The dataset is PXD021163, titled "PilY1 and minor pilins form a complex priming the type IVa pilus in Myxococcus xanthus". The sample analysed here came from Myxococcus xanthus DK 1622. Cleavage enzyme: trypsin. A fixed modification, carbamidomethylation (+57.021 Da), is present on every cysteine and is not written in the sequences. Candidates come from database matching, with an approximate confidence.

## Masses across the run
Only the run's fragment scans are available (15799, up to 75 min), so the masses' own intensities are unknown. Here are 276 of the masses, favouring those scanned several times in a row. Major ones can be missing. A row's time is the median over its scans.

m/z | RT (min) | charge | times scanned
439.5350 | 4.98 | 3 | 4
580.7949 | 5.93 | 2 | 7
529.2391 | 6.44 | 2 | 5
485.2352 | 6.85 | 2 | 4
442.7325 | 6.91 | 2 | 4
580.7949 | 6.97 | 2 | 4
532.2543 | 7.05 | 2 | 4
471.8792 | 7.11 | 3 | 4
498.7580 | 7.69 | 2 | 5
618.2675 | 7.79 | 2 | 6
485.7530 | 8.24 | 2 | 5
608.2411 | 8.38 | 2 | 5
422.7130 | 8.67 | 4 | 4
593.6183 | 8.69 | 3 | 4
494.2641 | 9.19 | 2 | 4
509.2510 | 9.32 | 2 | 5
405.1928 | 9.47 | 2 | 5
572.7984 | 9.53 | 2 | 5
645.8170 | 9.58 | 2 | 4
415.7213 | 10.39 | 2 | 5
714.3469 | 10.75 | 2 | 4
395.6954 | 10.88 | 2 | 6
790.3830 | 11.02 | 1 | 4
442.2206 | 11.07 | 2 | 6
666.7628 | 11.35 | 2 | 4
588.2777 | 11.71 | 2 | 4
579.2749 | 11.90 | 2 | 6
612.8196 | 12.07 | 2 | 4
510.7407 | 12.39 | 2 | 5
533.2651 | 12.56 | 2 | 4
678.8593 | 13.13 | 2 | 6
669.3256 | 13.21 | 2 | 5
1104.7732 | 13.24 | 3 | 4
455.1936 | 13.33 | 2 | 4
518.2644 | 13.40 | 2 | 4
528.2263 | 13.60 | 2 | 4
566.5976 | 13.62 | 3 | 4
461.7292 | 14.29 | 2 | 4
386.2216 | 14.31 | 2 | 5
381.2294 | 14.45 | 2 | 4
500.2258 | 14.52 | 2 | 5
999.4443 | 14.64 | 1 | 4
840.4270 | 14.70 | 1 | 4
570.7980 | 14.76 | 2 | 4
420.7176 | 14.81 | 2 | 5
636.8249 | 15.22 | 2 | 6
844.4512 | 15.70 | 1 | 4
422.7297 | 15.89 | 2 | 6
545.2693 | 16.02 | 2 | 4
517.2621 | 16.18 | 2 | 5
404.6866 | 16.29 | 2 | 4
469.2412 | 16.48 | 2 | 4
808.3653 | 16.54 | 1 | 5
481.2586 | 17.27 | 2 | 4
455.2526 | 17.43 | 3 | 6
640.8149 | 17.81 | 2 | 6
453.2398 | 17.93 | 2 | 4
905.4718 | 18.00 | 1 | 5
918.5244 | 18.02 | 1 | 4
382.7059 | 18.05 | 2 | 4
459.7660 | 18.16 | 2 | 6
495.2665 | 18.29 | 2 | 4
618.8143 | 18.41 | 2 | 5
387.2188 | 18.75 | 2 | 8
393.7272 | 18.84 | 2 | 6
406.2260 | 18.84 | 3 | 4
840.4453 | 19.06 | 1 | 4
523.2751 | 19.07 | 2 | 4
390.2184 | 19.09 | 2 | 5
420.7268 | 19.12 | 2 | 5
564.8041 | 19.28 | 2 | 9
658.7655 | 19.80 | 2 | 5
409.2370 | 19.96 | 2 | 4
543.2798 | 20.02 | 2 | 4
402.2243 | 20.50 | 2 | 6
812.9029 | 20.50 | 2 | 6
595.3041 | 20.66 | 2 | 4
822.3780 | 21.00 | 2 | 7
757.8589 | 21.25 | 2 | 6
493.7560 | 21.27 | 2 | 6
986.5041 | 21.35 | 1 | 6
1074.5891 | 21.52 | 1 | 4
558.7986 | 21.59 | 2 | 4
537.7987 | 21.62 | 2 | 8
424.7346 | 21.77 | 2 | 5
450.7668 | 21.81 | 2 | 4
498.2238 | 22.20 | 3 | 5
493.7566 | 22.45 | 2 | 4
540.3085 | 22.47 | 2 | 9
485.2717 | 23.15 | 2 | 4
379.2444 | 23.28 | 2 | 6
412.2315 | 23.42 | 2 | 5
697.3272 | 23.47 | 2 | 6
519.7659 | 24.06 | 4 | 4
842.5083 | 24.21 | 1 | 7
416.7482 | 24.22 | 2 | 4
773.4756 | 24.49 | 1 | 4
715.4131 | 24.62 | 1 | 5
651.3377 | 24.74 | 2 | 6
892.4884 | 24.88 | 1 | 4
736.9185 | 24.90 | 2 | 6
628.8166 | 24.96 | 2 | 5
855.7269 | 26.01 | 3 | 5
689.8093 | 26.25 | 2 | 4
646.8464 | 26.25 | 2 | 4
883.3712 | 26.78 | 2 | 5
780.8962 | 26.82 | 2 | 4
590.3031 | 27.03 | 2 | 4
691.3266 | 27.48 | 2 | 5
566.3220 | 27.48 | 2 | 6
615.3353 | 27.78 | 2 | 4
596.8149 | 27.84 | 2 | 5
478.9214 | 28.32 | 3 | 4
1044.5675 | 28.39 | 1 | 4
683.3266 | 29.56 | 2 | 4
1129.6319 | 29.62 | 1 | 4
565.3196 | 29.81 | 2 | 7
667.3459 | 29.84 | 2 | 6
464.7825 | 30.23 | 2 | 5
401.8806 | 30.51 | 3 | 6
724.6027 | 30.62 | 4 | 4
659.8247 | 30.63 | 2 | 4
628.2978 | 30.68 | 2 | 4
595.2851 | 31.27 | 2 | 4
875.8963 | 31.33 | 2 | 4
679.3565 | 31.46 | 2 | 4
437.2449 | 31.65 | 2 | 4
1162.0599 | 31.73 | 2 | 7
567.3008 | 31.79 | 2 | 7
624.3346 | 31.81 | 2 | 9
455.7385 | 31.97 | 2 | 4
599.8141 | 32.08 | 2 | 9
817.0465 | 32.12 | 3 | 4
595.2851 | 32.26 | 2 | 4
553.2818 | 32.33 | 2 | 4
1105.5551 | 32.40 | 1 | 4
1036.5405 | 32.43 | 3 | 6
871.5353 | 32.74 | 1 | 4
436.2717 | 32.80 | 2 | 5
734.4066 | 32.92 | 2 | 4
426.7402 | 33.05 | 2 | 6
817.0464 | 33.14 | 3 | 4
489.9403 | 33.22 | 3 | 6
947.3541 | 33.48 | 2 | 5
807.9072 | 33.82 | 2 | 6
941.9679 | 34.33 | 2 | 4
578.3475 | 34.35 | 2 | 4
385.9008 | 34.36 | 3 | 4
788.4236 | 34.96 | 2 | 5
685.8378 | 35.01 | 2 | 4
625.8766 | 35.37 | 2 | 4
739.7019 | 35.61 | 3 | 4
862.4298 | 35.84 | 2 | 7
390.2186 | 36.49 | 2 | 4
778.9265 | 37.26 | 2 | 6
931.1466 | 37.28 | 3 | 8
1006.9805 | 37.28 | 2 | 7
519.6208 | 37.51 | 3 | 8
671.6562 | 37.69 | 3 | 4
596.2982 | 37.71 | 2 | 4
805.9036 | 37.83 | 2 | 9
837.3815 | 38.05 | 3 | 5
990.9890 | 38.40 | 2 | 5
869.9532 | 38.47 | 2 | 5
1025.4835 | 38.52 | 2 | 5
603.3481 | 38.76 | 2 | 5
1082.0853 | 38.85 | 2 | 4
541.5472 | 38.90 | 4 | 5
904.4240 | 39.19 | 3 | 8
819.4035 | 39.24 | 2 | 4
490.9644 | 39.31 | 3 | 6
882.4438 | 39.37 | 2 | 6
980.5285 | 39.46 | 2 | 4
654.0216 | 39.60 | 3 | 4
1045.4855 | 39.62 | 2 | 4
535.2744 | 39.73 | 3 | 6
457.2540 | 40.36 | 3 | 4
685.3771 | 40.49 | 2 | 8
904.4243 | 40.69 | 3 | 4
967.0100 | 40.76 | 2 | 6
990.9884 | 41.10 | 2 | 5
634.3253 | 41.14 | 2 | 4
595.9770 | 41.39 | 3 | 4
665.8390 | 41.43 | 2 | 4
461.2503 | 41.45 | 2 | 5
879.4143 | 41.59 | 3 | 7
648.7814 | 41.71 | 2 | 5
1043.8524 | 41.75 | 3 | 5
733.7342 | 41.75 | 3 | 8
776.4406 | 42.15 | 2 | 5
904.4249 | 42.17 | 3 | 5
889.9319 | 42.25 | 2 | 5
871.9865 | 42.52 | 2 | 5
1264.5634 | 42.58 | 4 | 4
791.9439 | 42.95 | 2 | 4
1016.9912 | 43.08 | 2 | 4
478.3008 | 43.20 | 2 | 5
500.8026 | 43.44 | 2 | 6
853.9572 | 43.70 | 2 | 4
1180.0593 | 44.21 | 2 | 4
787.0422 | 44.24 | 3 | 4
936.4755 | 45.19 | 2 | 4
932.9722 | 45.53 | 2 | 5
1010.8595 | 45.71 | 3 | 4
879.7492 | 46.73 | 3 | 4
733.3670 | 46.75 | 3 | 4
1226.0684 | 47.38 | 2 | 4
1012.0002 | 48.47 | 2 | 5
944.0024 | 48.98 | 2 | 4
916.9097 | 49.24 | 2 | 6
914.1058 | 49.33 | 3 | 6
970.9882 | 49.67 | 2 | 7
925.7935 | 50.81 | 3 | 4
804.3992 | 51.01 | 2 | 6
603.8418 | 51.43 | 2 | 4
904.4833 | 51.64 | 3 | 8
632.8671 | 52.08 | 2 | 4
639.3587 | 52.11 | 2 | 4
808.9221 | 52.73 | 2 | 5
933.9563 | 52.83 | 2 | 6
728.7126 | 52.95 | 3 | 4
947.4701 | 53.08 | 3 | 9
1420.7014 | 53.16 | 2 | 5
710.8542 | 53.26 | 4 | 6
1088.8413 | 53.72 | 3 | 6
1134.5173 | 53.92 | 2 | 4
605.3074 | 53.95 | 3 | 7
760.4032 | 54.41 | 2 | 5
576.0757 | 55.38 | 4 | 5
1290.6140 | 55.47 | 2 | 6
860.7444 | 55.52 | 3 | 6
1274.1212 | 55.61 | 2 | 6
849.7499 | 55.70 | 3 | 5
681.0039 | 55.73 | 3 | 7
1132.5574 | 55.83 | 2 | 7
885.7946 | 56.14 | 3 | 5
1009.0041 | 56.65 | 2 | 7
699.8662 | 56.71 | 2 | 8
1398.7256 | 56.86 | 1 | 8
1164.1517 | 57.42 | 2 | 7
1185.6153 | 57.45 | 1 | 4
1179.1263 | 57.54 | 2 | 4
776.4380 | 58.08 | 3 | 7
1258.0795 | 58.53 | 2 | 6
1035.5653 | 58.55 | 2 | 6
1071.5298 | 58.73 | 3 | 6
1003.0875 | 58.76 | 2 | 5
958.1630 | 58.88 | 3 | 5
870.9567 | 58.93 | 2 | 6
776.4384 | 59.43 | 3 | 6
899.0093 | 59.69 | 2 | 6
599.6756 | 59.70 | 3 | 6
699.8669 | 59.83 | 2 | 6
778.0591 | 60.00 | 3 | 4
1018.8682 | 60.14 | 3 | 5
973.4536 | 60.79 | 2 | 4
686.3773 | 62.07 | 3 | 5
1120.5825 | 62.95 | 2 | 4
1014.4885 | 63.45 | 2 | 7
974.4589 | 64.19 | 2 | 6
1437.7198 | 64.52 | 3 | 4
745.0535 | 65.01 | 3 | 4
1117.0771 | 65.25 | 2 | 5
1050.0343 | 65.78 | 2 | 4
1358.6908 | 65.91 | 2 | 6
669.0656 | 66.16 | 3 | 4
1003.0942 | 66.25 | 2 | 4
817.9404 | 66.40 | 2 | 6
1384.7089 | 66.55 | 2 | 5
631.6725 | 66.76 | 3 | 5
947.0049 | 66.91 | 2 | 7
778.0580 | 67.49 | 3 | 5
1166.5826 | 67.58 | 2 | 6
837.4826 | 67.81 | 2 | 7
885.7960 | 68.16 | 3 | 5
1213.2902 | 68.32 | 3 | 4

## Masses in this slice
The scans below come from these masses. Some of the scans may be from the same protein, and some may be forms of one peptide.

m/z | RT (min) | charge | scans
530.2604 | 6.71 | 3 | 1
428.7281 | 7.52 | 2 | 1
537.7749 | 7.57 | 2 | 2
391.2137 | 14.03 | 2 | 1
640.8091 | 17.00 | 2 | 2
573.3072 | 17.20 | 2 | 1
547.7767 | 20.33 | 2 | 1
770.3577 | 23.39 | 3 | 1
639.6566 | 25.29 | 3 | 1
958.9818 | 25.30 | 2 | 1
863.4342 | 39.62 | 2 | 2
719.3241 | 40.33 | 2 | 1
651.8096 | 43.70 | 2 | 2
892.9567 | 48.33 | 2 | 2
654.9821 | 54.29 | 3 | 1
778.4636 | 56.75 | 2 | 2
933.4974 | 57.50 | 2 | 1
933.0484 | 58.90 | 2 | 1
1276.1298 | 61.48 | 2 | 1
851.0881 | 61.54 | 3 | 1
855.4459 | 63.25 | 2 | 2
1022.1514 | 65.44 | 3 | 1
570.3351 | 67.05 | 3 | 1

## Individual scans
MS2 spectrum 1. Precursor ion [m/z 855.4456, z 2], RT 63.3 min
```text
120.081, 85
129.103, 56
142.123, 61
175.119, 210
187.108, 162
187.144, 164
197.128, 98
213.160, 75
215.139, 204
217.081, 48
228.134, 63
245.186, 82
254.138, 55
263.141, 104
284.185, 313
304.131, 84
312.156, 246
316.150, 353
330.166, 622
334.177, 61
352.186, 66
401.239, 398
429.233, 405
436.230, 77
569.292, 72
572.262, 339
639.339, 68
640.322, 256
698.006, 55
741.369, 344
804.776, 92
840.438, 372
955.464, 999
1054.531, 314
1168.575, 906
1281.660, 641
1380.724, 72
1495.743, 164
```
What each peak is: 175.12 y1; 436.23 y3; 640.32 y5; 741.37 y6; 840.44 y7; 955.46 y8; 1054.53 y9; 1168.58 y10; 1281.66 y11; 1380.72 y12; 1495.74 y13; 215.14 b2; 330.17 b3; 429.23 b4; 197.13 b2-H2O; 312.16 b3-H2O; 639.34 b6-NH3; 187.14 a2; 401.24 a4; 213.16 int(VL); 217.08 int(TD); 228.13 int(LN); 316.15 int(TDV); 120.08 Imm-F
Best hit: ITDVLNVDVTGFFNR
Chance of being right: 99%

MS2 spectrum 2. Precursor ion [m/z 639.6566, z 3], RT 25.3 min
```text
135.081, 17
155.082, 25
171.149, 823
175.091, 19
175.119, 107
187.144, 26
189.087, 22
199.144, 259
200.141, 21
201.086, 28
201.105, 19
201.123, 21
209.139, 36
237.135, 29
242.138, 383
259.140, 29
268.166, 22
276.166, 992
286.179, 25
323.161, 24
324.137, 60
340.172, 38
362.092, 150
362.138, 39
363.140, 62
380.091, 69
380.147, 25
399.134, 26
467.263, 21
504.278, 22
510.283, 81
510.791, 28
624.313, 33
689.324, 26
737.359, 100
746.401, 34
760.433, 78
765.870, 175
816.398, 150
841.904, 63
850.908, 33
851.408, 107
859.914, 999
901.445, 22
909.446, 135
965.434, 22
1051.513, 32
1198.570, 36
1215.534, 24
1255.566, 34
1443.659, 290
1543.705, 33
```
What each peak is: 175.12 y1; 276.17 y2; 504.28 y4; 746.40 y6; 624.31 y10++; 737.36 y12++; 765.87 y13++; 816.40 y14++; 859.91 y15++; 909.45 y16++; 199.14 b2; 286.18 b3; 259.14 y2-NH3; 850.91 y15-H2O++; 851.41 y15-NH3++; 268.17 b3-H2O; 171.15 a2; 155.08 int(GP); 189.09 int(ST)
Best hit: VVSTGPETERDLELDTR
Chance of being right: 99%

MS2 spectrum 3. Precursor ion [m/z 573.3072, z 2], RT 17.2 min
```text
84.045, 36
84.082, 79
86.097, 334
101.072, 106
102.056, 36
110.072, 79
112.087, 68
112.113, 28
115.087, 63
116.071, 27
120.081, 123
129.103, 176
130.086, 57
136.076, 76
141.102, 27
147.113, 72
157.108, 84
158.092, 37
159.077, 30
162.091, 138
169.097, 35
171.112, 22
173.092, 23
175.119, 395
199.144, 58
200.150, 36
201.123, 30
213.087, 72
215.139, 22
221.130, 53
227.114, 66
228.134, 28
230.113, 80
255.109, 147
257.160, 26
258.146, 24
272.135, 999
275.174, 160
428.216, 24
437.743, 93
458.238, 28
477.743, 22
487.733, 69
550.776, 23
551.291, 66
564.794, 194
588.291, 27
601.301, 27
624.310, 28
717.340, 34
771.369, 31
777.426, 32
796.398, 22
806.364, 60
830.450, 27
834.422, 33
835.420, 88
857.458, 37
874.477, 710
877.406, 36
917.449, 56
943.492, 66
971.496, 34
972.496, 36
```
What each peak is: 175.12 y1; 777.43 y7; 874.48 y8; 437.74 y8++; 272.14 b2; 624.31 b6; 971.50 b9; 157.11 y1-H2O; 158.09 y1-NH3; 257.16 y2-NH3; 857.46 y8-NH3; 255.11 b2-NH3; 477.74 b9-NH3++; 564.79 parent-NH3++; 159.08 int(TG); 201.12 int(TV); 213.09 int(DP); 601.30 int(PPTGFT); 112.09 Imm-R-NH3; 120.08 Imm-F; 972.50 b9 isotope
Best hit: RDPPTGFTVR
Chance of being right: 99%

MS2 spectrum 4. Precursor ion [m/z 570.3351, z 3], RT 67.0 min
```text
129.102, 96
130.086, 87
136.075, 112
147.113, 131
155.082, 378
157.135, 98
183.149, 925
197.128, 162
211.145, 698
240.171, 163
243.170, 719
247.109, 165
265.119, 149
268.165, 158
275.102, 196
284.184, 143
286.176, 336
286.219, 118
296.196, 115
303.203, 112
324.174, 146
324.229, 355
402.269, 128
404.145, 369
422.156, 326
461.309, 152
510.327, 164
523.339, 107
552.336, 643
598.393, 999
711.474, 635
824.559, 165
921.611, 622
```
What each peak is: 147.11 y1; 303.20 y3; 402.27 y4; 598.39 y6; 711.47 y7; 824.56 y8; 921.61 y9; 461.31 y9++; 422.16 b3; 129.10 y1-H2O; 130.09 y1-NH3; 286.18 y3-NH3; 275.10 b2-H2O; 404.15 b3-H2O; 265.12 a2; 155.08 int(PG); 183.15 int(IP-CO); 197.13 int(VP); 211.15 int(IP); 268.17 int(PGI); 296.20 int(PVV); 324.23 int(IPI); 136.08 Imm-Y
Best hit: EYEVPGIPILPVVGVK
Chance of being right: 99%

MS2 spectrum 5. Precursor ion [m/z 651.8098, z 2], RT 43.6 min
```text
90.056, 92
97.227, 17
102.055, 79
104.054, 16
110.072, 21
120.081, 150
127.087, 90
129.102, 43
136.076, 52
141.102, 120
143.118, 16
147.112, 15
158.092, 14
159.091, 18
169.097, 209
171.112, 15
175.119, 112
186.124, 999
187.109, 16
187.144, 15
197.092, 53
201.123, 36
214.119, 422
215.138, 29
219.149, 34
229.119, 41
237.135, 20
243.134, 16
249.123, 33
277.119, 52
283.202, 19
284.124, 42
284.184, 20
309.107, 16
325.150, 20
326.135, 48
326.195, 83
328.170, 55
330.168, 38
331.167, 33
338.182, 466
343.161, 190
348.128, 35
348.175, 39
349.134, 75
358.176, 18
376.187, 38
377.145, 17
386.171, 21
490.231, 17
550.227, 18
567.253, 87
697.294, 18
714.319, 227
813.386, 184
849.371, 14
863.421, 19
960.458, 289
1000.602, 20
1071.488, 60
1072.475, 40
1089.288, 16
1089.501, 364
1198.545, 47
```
What each peak is: 175.12 y1; 338.18 y2; 567.25 y4; 714.32 y5; 813.39 y6; 960.46 y7; 1089.50 y8; 214.12 b2; 343.16 b3; 490.23 b4; 158.09 y1-NH3; 550.23 y4-NH3; 697.29 y5-NH3; 1071.49 y8-H2O; 1072.48 y8-NH3; 197.09 b2-NH3; 325.15 b3-H2O; 326.14 b3-NH3; 186.12 a2; 201.12 int(VE-CO); 229.12 int(VE); 249.12 int(EF-CO); 277.12 int(EF); 358.18 int(VEF-H2O); 376.19 int(VEF); 377.15 int(FND); 102.06 Imm-E; 120.08 Imm-F; 136.08 Imm-Y
Best hit: NVEFVFNDYR
Chance of being right: 99%

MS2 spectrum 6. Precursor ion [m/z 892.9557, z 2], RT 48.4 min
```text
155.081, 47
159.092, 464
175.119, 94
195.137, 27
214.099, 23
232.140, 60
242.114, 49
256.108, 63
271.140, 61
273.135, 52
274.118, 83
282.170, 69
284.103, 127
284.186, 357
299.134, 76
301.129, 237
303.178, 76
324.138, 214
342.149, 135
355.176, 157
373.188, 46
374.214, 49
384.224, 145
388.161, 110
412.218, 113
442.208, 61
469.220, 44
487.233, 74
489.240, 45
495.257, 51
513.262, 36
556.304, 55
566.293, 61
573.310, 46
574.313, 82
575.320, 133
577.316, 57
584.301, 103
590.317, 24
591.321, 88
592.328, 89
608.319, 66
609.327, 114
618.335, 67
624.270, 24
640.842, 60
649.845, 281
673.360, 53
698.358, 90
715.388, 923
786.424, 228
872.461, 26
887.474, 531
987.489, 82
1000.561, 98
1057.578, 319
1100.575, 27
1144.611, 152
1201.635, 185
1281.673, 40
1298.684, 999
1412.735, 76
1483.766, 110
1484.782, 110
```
What each peak is: 175.12 y1; 232.14 y2; 303.18 y3; 374.21 y4; 618.34 y6; 715.39 y7; 786.42 y8; 887.47 y9; 1000.56 y10; 1057.58 y11; 1144.61 y12; 1201.64 y13; 1298.68 y14; 649.85 y14++; 1412.74 y15; 373.19 b3; 487.23 b4; 698.36 y7-NH3; 1281.67 y14-NH3; 640.84 y14-H2O++; 355.18 b3-H2O; 469.22 b4-H2O; 624.27 b6-NH3; 155.08 int(PG); 242.11 int(PGS); 256.11 int(SW-H2O); 273.14 int(WN-CO); 274.12 int(SW); 299.13 int(PGSG); 301.13 int(WN); 388.16 int(SWN); 412.22 int(PGSGI); 159.09 Imm-W
Best hit: VSWNPGSGITAPPFAAGR
Chance of being right: 99%

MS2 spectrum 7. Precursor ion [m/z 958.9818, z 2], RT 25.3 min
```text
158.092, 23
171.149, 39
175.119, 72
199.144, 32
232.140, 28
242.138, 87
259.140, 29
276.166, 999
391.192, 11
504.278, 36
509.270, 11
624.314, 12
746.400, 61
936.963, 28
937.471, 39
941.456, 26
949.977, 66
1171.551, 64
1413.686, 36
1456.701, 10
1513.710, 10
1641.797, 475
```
Same neutral mass as scan 2, at another charge and at about the same time. Recurring here: that scan's b2, y1, y2, y4, y6 and y10++.
What each peak is: 175.12 y1; 276.17 y2; 391.19 y3; 504.28 y4; 746.40 y6; 509.27 y8++; 624.31 y10++; 199.14 b2; 1171.55 b11; 1413.69 b13; 1641.80 b15; 158.09 y1-NH3; 259.14 y2-NH3; 1456.70 y12-NH3; 1513.71 y13-NH3; 171.15 a2; 949.98 parent-H2O++
Best hit: VVSTGPETERDLELDTR
Chance of being right: 99%

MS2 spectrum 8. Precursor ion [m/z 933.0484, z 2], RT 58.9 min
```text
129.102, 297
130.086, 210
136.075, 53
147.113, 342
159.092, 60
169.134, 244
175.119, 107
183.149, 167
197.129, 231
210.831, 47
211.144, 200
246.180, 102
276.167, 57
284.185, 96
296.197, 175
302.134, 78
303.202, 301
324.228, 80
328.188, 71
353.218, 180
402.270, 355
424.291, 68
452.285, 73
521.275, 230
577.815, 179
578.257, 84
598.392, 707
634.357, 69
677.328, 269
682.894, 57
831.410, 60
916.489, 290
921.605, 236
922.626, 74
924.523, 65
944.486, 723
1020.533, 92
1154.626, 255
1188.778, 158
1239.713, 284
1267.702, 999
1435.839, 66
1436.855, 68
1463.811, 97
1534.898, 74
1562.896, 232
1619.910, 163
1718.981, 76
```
Relative to scan 4, the neutral mass is about 156.10 Da heavier. Shared peaks include that scan's y1, y3, y4, y6 and y9. Moved by the same mass: scan 4's b3 to 578.26 (b4 here).
What each peak is: 147.11 y1; 246.18 y2; 303.20 y3; 402.27 y4; 598.39 y6; 921.61 y9; 1188.78 y12; 578.26 b4; 677.33 b5; 831.41 b7; 944.49 b8; 521.28 b9++; 1154.63 b10; 577.82 b10++; 1267.70 b11; 634.36 b11++; 682.89 b12++; 1463.81 b13; 1562.90 b14; 1619.91 b15; 1718.98 b16; 129.10 y1-H2O; 130.09 y1-NH3; 916.49 a8; 1239.71 a11; 1435.84 a13; 1534.90 a14; 924.52 parent-NH3++; 169.13 int(VP-CO); 183.15 int(IP-CO); 197.13 int(VP); 211.14 int(IP); 296.20 int(PVV); 324.23 int(IPI); 353.22 int(PVVG); 452.29 int(PVVGV); 136.08 Imm-Y
Best hit: REYEVPGIPILPVVGVK
Chance of being right: 99%

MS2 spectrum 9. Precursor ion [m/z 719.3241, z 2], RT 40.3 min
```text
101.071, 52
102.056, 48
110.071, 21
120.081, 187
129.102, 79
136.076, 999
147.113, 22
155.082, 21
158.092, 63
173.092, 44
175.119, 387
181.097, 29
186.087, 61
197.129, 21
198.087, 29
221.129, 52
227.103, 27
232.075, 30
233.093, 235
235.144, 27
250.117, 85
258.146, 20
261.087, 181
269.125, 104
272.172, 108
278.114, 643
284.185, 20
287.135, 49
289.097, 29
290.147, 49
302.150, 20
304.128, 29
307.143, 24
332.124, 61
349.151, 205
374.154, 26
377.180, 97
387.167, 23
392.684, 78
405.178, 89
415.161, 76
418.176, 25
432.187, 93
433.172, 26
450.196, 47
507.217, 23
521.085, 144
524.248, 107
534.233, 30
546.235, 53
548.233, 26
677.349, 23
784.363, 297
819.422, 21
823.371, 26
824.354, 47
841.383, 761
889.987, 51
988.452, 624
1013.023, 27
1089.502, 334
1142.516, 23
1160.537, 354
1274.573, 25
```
What each peak is: 175.12 y1; 290.15 y2; 377.18 y3; 524.25 y4; 784.36 y6; 392.68 y6++; 841.38 y7; 988.45 y8; 1089.50 y9; 1160.54 y10; 1274.57 y11; 278.11 b2; 349.15 b3; 450.20 b4; 158.09 y1-NH3; 507.22 y4-NH3; 823.37 y7-H2O; 824.35 y7-NH3; 1142.52 y10-H2O; 261.09 b2-NH3; 332.12 b3-NH3; 432.19 b4-H2O; 433.17 b4-NH3; 250.12 a2; 155.08 int(GP); 173.09 int(AT); 186.09 int(NA); 269.13 int(NAT-H2O); 287.14 int(NAT); 302.15 int(FGP); 120.08 Imm-F; 136.08 Imm-Y
Best hit: YNATFGPYFSDR
Chance of being right: 99%

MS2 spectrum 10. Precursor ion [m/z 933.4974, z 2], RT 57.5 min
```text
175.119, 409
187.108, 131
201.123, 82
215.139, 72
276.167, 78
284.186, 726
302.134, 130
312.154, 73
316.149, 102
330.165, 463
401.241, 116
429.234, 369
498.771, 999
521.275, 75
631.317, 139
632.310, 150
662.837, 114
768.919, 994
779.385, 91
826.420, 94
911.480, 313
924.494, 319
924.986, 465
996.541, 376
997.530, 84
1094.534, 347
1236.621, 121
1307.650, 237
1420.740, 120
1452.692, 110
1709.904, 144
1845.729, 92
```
Against scan 1, this peptide measures about 156.10 Da heavier. Recurring here: scan 1's b2, b3, b4 and y1. Shifted by that mass: scan 1's y7 to 996.54 (y8 here).
What each peak is: 175.12 y1; 996.54 y8; 498.77 y8++; 662.84 y11++; 768.92 y13++; 826.42 y14++; 215.14 b2; 330.17 b3; 429.23 b4; 779.39 y6-NH3; 1094.53 y9-NH3; 1307.65 y11-NH3; 1420.74 y12-NH3; 312.15 b3-H2O; 401.24 a4; 924.49 parent-H2O++; 924.99 parent-NH3++; 201.12 int(VT); 316.15 int(TDV)
Best hit: ITDVLNVDVTGFFNRR
Chance of being right: 90%

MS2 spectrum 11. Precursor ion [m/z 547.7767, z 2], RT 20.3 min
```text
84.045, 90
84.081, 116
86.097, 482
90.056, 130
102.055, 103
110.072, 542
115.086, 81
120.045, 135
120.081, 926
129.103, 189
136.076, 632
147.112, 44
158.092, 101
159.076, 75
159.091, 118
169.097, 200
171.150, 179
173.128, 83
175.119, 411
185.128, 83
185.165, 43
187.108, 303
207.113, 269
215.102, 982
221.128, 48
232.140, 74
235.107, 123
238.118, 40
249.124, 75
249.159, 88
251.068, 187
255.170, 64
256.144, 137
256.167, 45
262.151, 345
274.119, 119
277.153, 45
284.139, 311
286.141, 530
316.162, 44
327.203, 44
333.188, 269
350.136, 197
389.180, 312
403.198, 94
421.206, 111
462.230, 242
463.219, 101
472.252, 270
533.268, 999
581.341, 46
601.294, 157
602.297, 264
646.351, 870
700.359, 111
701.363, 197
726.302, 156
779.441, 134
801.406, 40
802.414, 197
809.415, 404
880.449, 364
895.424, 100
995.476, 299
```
What each peak is: 175.12 y1; 232.14 y2; 333.19 y3; 462.23 y4; 533.27 y5; 646.35 y6; 809.42 y7; 880.45 y8; 995.48 y9; 215.10 b2; 286.14 b3; 158.09 y1-NH3; 316.16 y3-NH3; 187.11 a2; 159.08 int(TG); 185.13 int(LA); 207.11 int(AY-CO); 235.11 int(AY); 249.16 int(YL-CO); 277.15 int(YL); 350.14 int(DAY); 463.22 int(DAYL); 84.05 Imm-E-H2O; 86.10 Imm-L/I; 102.06 Imm-E; 136.08 Imm-Y
Best hit: VDAYLAETGR
Chance of being right: 99%

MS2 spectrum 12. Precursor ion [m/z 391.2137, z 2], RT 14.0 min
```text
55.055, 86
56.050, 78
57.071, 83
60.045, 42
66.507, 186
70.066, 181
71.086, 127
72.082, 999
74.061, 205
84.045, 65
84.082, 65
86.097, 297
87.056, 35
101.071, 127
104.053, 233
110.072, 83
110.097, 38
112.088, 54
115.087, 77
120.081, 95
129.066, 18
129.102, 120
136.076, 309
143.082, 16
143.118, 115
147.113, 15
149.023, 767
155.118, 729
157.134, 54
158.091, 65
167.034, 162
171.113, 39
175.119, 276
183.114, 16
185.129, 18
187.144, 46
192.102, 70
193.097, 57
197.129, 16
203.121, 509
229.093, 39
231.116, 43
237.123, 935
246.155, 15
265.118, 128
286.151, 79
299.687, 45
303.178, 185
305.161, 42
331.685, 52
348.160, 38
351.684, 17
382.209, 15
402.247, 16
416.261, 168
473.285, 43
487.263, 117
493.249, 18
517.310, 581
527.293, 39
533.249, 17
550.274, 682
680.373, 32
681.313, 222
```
What each peak is: 175.12 y1; 246.16 y2; 303.18 y3; 416.26 y4; 517.31 y5; 680.37 y6; 265.12 b2; 158.09 y1-NH3; 286.15 y3-NH3; 331.69 y6-H2O++; 74.06 a1; 237.12 a2; 382.21 parent-H2O++; 86.10 Imm-L/I; 112.09 Imm-R-NH3; 136.08 Imm-Y
Best hit: TYTLGAR
Chance of being right: 99%

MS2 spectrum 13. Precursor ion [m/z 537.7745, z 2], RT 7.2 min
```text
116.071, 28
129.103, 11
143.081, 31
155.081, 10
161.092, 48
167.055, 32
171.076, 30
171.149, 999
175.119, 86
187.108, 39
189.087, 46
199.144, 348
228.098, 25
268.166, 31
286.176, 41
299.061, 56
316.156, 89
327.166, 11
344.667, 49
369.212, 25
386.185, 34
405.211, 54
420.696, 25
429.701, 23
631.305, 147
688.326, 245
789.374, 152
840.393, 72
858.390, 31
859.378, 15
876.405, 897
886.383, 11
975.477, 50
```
Compared with scan 2, the neutral mass is about 842.41 Da lighter. Shared peaks include scan 2's b2, b3 and y1. Moved by the same mass, divided by the ion's charge: that scan's y12++ to 316.16 (y5++ here), y13++ to 344.67 (y6++ here).
What each peak is: 175.12 y1; 405.21 y3; 631.31 y5; 316.16 y5++; 688.33 y6; 344.67 y6++; 789.37 y7; 876.41 y8; 975.48 y9; 199.14 b2; 286.18 b3; 386.19 y7-H2O++; 858.39 y8-H2O; 859.38 y8-NH3; 429.70 y8-H2O++; 268.17 b3-H2O; 369.21 b4-H2O; 171.15 a2; 155.08 int(GP); 161.09 int(ST-CO); 171.08 int(ST-H2O); 187.11 int(VS); 189.09 int(ST)
Best hit: VVSTGPETER
Chance of being right: 99%

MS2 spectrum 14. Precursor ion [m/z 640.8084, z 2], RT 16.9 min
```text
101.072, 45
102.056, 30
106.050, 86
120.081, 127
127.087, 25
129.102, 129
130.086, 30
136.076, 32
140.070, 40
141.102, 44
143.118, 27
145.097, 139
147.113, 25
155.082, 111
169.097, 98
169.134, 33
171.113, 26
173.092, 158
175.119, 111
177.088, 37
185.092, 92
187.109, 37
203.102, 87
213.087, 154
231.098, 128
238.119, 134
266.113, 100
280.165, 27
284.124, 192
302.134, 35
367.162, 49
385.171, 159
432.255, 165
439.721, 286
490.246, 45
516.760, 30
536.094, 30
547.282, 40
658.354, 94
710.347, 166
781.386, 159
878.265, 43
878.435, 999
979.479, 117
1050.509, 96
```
What each peak is: 175.12 y1; 432.26 y4; 547.28 y5; 710.35 y6; 781.39 y7; 878.44 y8; 439.72 y8++; 979.48 y9; 490.25 y9++; 1050.51 y10; 231.10 b2; 302.13 b3; 516.76 y10-H2O++; 213.09 b2-H2O; 284.12 b3-H2O; 385.17 b4-H2O; 102.06 a1; 203.10 a2; 141.10 int(PA-CO); 143.12 int(AV-CO); 145.10 int(TA-CO); 155.08 int(TA-H2O); 169.10 int(PA); 171.11 int(AV); 173.09 int(TA); 187.11 int(VS); 136.08 Imm-Y
Best hit: ETATPAYDAVSR
Chance of being right: 99%

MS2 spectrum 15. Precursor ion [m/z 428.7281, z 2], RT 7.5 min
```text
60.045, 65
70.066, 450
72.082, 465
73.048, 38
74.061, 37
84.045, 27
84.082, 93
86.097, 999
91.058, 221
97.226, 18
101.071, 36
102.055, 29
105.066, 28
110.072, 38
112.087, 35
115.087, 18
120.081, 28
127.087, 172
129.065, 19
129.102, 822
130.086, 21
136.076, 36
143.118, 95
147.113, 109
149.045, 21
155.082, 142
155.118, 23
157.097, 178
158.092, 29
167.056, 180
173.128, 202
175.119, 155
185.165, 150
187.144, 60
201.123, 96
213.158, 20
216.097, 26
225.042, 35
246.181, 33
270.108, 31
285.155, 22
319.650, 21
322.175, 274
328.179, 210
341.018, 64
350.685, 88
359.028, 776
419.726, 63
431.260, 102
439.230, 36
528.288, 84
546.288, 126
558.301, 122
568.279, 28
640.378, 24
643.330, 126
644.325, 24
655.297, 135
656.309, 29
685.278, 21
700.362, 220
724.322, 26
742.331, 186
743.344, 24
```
What each peak is: 147.11 y1; 246.18 y2; 431.26 y4; 546.29 y5; 322.18 y6++; 700.36 y7; 350.69 y7++; 157.10 b2; 130.09 y1-NH3; 129.10 a2; 419.73 parent-H2O++; 270.11 int(GPD); 285.16 int(GQV); 70.07 Imm-P; 72.08 Imm-V; 84.05 Imm-Q-NH3; 84.08 Imm-K-NH3; 101.07 Imm-Q
Best hit: GVGPDGQVK
Chance of being right: 99%

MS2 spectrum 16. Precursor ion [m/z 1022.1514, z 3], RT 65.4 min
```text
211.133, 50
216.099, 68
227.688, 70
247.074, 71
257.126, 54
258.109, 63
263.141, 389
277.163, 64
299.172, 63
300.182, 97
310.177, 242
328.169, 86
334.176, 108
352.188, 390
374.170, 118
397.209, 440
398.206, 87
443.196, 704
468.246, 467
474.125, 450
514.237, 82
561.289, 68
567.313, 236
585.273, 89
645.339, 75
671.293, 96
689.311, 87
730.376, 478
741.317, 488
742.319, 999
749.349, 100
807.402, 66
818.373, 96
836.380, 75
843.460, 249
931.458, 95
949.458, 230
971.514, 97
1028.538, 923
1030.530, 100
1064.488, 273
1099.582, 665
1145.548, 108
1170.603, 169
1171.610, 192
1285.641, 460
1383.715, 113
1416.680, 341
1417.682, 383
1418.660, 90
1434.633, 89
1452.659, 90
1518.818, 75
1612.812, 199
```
What each peak is: 310.18 y2; 397.21 y3; 468.25 y4; 567.31 y5; 730.38 y6; 843.46 y7; 971.51 y8; 1028.54 y9; 1099.58 y10; 1170.60 y11; 1285.64 y12; 1416.68 y13; 1612.81 y15; 689.31 b8; 836.38 b9; 949.46 b10; 1064.49 b11; 1452.66 b15; 398.21 b5-H2O; 671.29 b8-H2O; 818.37 b9-H2O; 931.46 b10-H2O; 1145.55 b12-H2O; 1434.63 b15-H2O; 216.10 int(SGA); 247.07 int(MD); 257.13 int(AGQ); 258.11 int(DAA); 263.14 int(YV); 299.17 int(GQL); 328.17 int(PVM); 334.18 int(YVA); 443.20 int(PVMD); 585.27 int(PVMDAA); 1171.61 y11 isotope; 1417.68 y13 isotope
Best hit: SLSGAGSEFLDVDSSPVMDAAGQLYVASYK
Chance of being right: 99%

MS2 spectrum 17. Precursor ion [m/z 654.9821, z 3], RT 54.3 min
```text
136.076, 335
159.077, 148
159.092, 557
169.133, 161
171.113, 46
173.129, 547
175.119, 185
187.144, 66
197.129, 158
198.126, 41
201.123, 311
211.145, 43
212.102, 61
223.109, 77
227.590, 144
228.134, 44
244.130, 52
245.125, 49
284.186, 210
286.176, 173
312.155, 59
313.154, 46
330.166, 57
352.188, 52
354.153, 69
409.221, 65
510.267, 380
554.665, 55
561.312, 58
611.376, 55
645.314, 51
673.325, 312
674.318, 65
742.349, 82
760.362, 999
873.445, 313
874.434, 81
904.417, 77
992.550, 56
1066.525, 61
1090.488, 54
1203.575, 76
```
What each peak is: 175.12 y1; 409.22 y3; 510.27 y4; 673.33 y5; 873.45 y7; 159.08 b2; 760.36 b7; 904.42 b9; 1090.49 b10; 1203.58 b11; 245.13 y2-NH3; 212.10 b3-H2O; 313.15 b4-H2O; 742.35 b7-H2O; 173.13 int(LS-CO); 201.12 int(LS); 244.13 int(DK); 136.08 Imm-Y; 159.09 Imm-W
Best hit: ASATDKWSGWLSYTFSR
Chance of being right: 99%

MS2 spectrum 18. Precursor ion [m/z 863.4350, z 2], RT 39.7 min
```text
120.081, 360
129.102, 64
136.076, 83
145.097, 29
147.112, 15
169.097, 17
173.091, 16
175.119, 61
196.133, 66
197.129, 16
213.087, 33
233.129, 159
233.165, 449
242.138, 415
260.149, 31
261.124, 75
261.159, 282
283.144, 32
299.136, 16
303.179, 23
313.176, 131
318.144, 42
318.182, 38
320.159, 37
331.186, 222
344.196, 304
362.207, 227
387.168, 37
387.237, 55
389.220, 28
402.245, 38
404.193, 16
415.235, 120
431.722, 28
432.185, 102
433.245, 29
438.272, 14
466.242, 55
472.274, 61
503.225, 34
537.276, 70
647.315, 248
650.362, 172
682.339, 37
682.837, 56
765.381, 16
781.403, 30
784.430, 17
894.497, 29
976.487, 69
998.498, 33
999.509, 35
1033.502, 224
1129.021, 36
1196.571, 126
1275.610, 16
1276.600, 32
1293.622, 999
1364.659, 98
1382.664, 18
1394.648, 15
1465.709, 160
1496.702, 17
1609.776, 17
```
What each peak is: 175.12 y1; 303.18 y2; 466.24 y3; 537.28 y4; 650.36 y5; 765.38 y6; 431.72 y7++; 976.49 y8; 1033.50 y9; 1196.57 y10; 1293.62 y11; 647.32 y11++; 1364.66 y12; 682.84 y12++; 1465.71 y13; 261.16 b2; 362.21 b3; 433.25 b4; 1275.61 y11-H2O; 1276.60 y11-NH3; 344.20 b3-H2O; 415.24 b4-H2O; 233.17 a2; 145.10 int(TA-CO); 169.10 int(AP); 173.09 int(TA); 213.09 int(PD); 233.13 int(PY-CO); 261.12 int(PY); 318.14 int(PYG); 432.19 int(PYGN); 120.08 Imm-F; 136.08 Imm-Y
Best hit: FITAPYGNPDLAYQR
Chance of being right: 99%

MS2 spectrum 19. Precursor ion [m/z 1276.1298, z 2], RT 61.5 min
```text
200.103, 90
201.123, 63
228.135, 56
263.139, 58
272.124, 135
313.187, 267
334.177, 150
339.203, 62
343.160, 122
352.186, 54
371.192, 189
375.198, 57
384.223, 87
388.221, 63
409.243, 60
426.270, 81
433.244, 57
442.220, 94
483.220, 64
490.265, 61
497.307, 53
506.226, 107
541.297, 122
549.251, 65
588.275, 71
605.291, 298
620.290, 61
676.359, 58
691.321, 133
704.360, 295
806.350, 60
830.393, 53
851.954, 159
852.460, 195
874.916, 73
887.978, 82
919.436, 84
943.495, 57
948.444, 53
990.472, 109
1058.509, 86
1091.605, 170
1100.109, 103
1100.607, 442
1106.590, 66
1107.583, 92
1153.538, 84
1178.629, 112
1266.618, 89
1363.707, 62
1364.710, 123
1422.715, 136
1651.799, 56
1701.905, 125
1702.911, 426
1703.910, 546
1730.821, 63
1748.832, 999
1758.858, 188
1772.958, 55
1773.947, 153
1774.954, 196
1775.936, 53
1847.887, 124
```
What each peak is: 549.25 y5; 620.29 y6; 691.32 y7; 806.35 y8; 919.44 y9; 990.47 y10; 1153.54 y11; 1266.62 y12; 1422.72 y14; 1748.83 y18; 874.92 y18++; 1847.89 y19; 371.19 b4; 541.30 b6; 704.36 b7; 1730.82 y18-H2O; 228.14 int(GVA); 272.12 int(VDG); 334.18 int(VAY); 343.16 int(DGVA); 433.24 int(VAYV); 483.22 int(PGGDGV)
Best hit: VVDGVAYVPGGDGVLYALDAASGEEK
Chance of being right: 99%

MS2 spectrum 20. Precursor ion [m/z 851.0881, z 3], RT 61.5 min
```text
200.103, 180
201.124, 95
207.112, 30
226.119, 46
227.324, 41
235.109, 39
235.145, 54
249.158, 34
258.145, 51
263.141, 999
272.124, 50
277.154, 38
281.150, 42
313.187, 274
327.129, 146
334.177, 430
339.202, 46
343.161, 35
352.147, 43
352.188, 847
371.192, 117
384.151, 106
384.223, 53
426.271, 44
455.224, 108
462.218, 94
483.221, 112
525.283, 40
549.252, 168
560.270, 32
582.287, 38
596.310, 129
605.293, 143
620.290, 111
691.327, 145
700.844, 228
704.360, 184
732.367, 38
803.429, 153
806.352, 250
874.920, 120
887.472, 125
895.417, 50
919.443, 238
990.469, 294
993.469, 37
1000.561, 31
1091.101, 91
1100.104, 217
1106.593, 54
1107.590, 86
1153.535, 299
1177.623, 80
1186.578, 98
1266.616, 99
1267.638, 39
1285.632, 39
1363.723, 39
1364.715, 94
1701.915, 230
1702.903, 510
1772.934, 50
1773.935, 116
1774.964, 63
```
Same neutral mass as scan 19, in a different charge state and at about the same time. Shared peaks include scan 19's y6, y7, y8, y9, y10, y11, y12 and y18++.
What each peak is: 462.22 y4; 549.25 y5; 620.29 y6; 691.33 y7; 806.35 y8; 919.44 y9; 990.47 y10; 1153.54 y11; 1266.62 y12; 874.92 y18++; 371.19 b4; 704.36 b7; 803.43 b8; 1186.58 b13; 1285.63 b14; 258.15 y2-H2O; 1267.64 b14-H2O; 272.12 int(VDG); 327.13 int(PGGD); 334.18 int(VAY); 343.16 int(DGVA); 384.15 int(PGGDG); 483.22 int(PGGDGV)
Best hit: VVDGVAYVPGGDGVLYALDAASGEEK
Chance of being right: 99%

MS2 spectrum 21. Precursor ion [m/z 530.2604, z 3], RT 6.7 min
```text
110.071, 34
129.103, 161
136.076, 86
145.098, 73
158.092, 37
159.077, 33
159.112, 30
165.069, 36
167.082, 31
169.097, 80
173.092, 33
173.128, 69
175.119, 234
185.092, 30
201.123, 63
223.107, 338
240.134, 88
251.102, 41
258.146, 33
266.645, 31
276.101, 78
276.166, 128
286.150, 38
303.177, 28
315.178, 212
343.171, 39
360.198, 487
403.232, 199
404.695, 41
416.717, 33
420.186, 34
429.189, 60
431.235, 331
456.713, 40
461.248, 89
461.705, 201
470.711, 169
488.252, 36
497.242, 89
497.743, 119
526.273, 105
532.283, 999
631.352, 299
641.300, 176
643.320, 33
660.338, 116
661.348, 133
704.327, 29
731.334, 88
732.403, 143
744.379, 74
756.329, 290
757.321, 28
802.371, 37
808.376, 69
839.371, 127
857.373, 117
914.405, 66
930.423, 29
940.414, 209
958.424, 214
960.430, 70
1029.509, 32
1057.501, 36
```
What each peak is: 175.12 y1; 303.18 y3; 360.20 y4; 431.24 y5; 532.28 y6; 266.65 y6++; 631.35 y7; 732.40 y8; 315.18 b3; 158.09 b3++; 526.27 b5; 641.30 b6; 756.33 b7; 857.37 b8; 429.19 b8++; 958.42 b9; 286.15 y3-NH3; 343.17 y4-NH3; 839.37 b8-H2O; 420.19 b8-H2O++; 940.41 b9-H2O; 470.71 b9-H2O++; 930.42 a9; 145.10 int(TA-CO); 159.08 int(GT); 173.09 int(TA); 173.13 int(TV-CO); 201.12 int(TV)
Best hit: RGTPNDDTTVTAGGAR
Chance of being right: 99%

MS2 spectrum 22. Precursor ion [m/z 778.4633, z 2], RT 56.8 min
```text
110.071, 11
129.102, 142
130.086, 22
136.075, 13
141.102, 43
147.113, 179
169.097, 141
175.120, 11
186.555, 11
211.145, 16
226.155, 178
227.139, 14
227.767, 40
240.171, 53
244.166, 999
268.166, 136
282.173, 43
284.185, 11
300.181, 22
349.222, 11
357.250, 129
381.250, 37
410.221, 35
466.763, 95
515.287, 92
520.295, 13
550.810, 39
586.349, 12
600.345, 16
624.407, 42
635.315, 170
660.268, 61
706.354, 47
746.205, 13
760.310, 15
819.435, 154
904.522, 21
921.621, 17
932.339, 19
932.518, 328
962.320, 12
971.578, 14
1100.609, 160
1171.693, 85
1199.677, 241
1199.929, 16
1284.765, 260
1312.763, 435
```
What each peak is: 147.11 y1; 244.17 y2; 357.25 y3; 624.41 y6; 921.62 y9; 635.32 b5; 706.35 b6; 819.44 b7; 410.22 b7++; 932.52 b8; 466.76 b8++; 515.29 b9++; 1100.61 b10; 550.81 b10++; 1199.68 b11; 600.35 b11++; 1312.76 b12; 129.10 y1-H2O; 130.09 y1-NH3; 226.16 y2-H2O; 227.14 y2-NH3; 904.52 a8; 1284.77 a12; 141.10 int(PA-CO); 169.10 int(PA); 211.15 int(LP); 268.17 int(PAV); 381.25 int(LPAV); 136.08 Imm-Y
Best hit: RSYIDAILPAVLPK
Chance of being right: 99%

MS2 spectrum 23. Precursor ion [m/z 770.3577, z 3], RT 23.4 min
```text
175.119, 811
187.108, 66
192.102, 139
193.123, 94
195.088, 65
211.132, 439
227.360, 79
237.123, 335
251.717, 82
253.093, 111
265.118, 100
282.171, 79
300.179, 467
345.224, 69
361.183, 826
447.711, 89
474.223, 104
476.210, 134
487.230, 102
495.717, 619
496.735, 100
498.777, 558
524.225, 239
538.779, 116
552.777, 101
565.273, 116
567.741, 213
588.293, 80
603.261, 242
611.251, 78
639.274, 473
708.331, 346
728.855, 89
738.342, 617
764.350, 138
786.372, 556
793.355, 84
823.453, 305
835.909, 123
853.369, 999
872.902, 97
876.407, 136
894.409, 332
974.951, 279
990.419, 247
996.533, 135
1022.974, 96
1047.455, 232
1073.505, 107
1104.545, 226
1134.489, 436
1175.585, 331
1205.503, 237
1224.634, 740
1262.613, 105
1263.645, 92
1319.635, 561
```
What each peak is: 175.12 y1; 361.18 y3; 476.21 y4; 639.27 y5; 738.34 y6; 853.37 y7; 990.42 y8; 495.72 y8++; 1047.46 y9; 524.23 y9++; 1134.49 y10; 567.74 y10++; 1205.50 y11; 603.26 y11++; 708.33 y13++; 872.90 y16++; 1022.97 y19++; 1073.51 y20++; 265.12 b2; 565.27 b5; 793.36 b7; 894.41 b8; 447.71 b8++; 1104.55 b10; 552.78 b10++; 1175.59 b11; 588.29 b11++; 1262.61 b12; 1319.64 b13; 728.86 b14++; 786.37 b15++; 835.91 b16++; 974.95 b18++; 876.41 b8-H2O; 487.23 b9-H2O++; 237.12 a2; 764.35 parent-H2O+++; 195.09 int(GH); 253.09 int(HD)
Best hit: YTSGRPMTPLASGHDVYDADR
Chance of being right: 99%

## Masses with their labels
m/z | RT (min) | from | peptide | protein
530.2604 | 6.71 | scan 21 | RGTPNDDTTVTAGGAR | TonB family protein (Q1DE39)
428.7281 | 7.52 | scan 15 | GVGPDGQVK | PQQ enzyme repeat domain protein (Q1D5X3)
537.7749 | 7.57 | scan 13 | VVSTGPETER | TonB family protein (Q1DE39)
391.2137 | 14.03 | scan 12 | TYTLGAR | TonB family protein (Q1DE39)
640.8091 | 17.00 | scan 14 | ETATPAYDAVSR | PQQ enzyme repeat domain protein (Q1D5X3)
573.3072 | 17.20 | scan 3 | RDPPTGFTVR | PQQ enzyme repeat domain protein (Q1D5X3)
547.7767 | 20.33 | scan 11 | VDAYLAETGR | PQQ enzyme repeat domain protein (Q1D5X3)
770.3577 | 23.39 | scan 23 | YTSGRPMTPLASGHDVYDADR | TonB family protein (Q1DE39)
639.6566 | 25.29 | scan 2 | VVSTGPETERDLELDTR | TonB family protein (Q1DE39)
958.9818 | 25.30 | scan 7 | VVSTGPETERDLELDTR | TonB family protein (Q1DE39)
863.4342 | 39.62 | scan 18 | FITAPYGNPDLAYQR | TonB family protein (Q1DE39)
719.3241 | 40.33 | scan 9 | YNATFGPYFSDR | TonB family protein (Q1DE39)
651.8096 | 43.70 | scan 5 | NVEFVFNDYR | TonB family protein (Q1DE39)
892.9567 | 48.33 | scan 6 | VSWNPGSGITAPPFAAGR | PQQ enzyme repeat domain protein (Q1D5X3)
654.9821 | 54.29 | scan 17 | ASATDKWSGWLSYTFSR | TonB family protein (Q1DE39)
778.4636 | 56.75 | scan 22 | RSYIDAILPAVLPK | TonB family protein (Q1DE39)
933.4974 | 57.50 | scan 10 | ITDVLNVDVTGFFNRR | TonB family protein (Q1DE39)
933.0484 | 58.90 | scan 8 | REYEVPGIPILPVVGVK | TonB family protein (Q1DE39)
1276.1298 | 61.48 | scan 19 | VVDGVAYVPGGDGVLYALDAASGEEK | PQQ enzyme repeat domain protein (Q1D5X3)
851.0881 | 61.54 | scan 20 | VVDGVAYVPGGDGVLYALDAASGEEK | PQQ enzyme repeat domain protein (Q1D5X3)
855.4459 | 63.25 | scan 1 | ITDVLNVDVTGFFNR | TonB family protein (Q1DE39)
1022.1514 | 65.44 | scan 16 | SLSGAGSEFLDVDSSPVMDAAGQLYVASYK | PQQ enzyme repeat domain protein (Q1D5X3)
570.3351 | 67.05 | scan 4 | EYEVPGIPILPVVGVK | TonB family protein (Q1DE39)

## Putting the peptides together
- Scans 1, 2, 4, 5, 7, 8, 9, 10, 12, 13, 17, 18, 21, 22 and 23: 14 peptides of TonB family protein (MXAN_0821, Q1DE39). These scans cover residues 399-412, 437-452, 468-484, 527-533, 661-675, 687-702, 745-761, 819-839, 842-853, 889-898 and 901-917 of its 920 residues.
- Scans 3, 6, 11, 14, 15, 16, 19 and 20: 7 peptides of PQQ enzyme repeat domain protein (MXAN_3768, Q1D5X3). These scans cover residues 67-78, 91-99, 114-139, 184-193, 229-258, 298-307 and 349-366 of its 387 residues.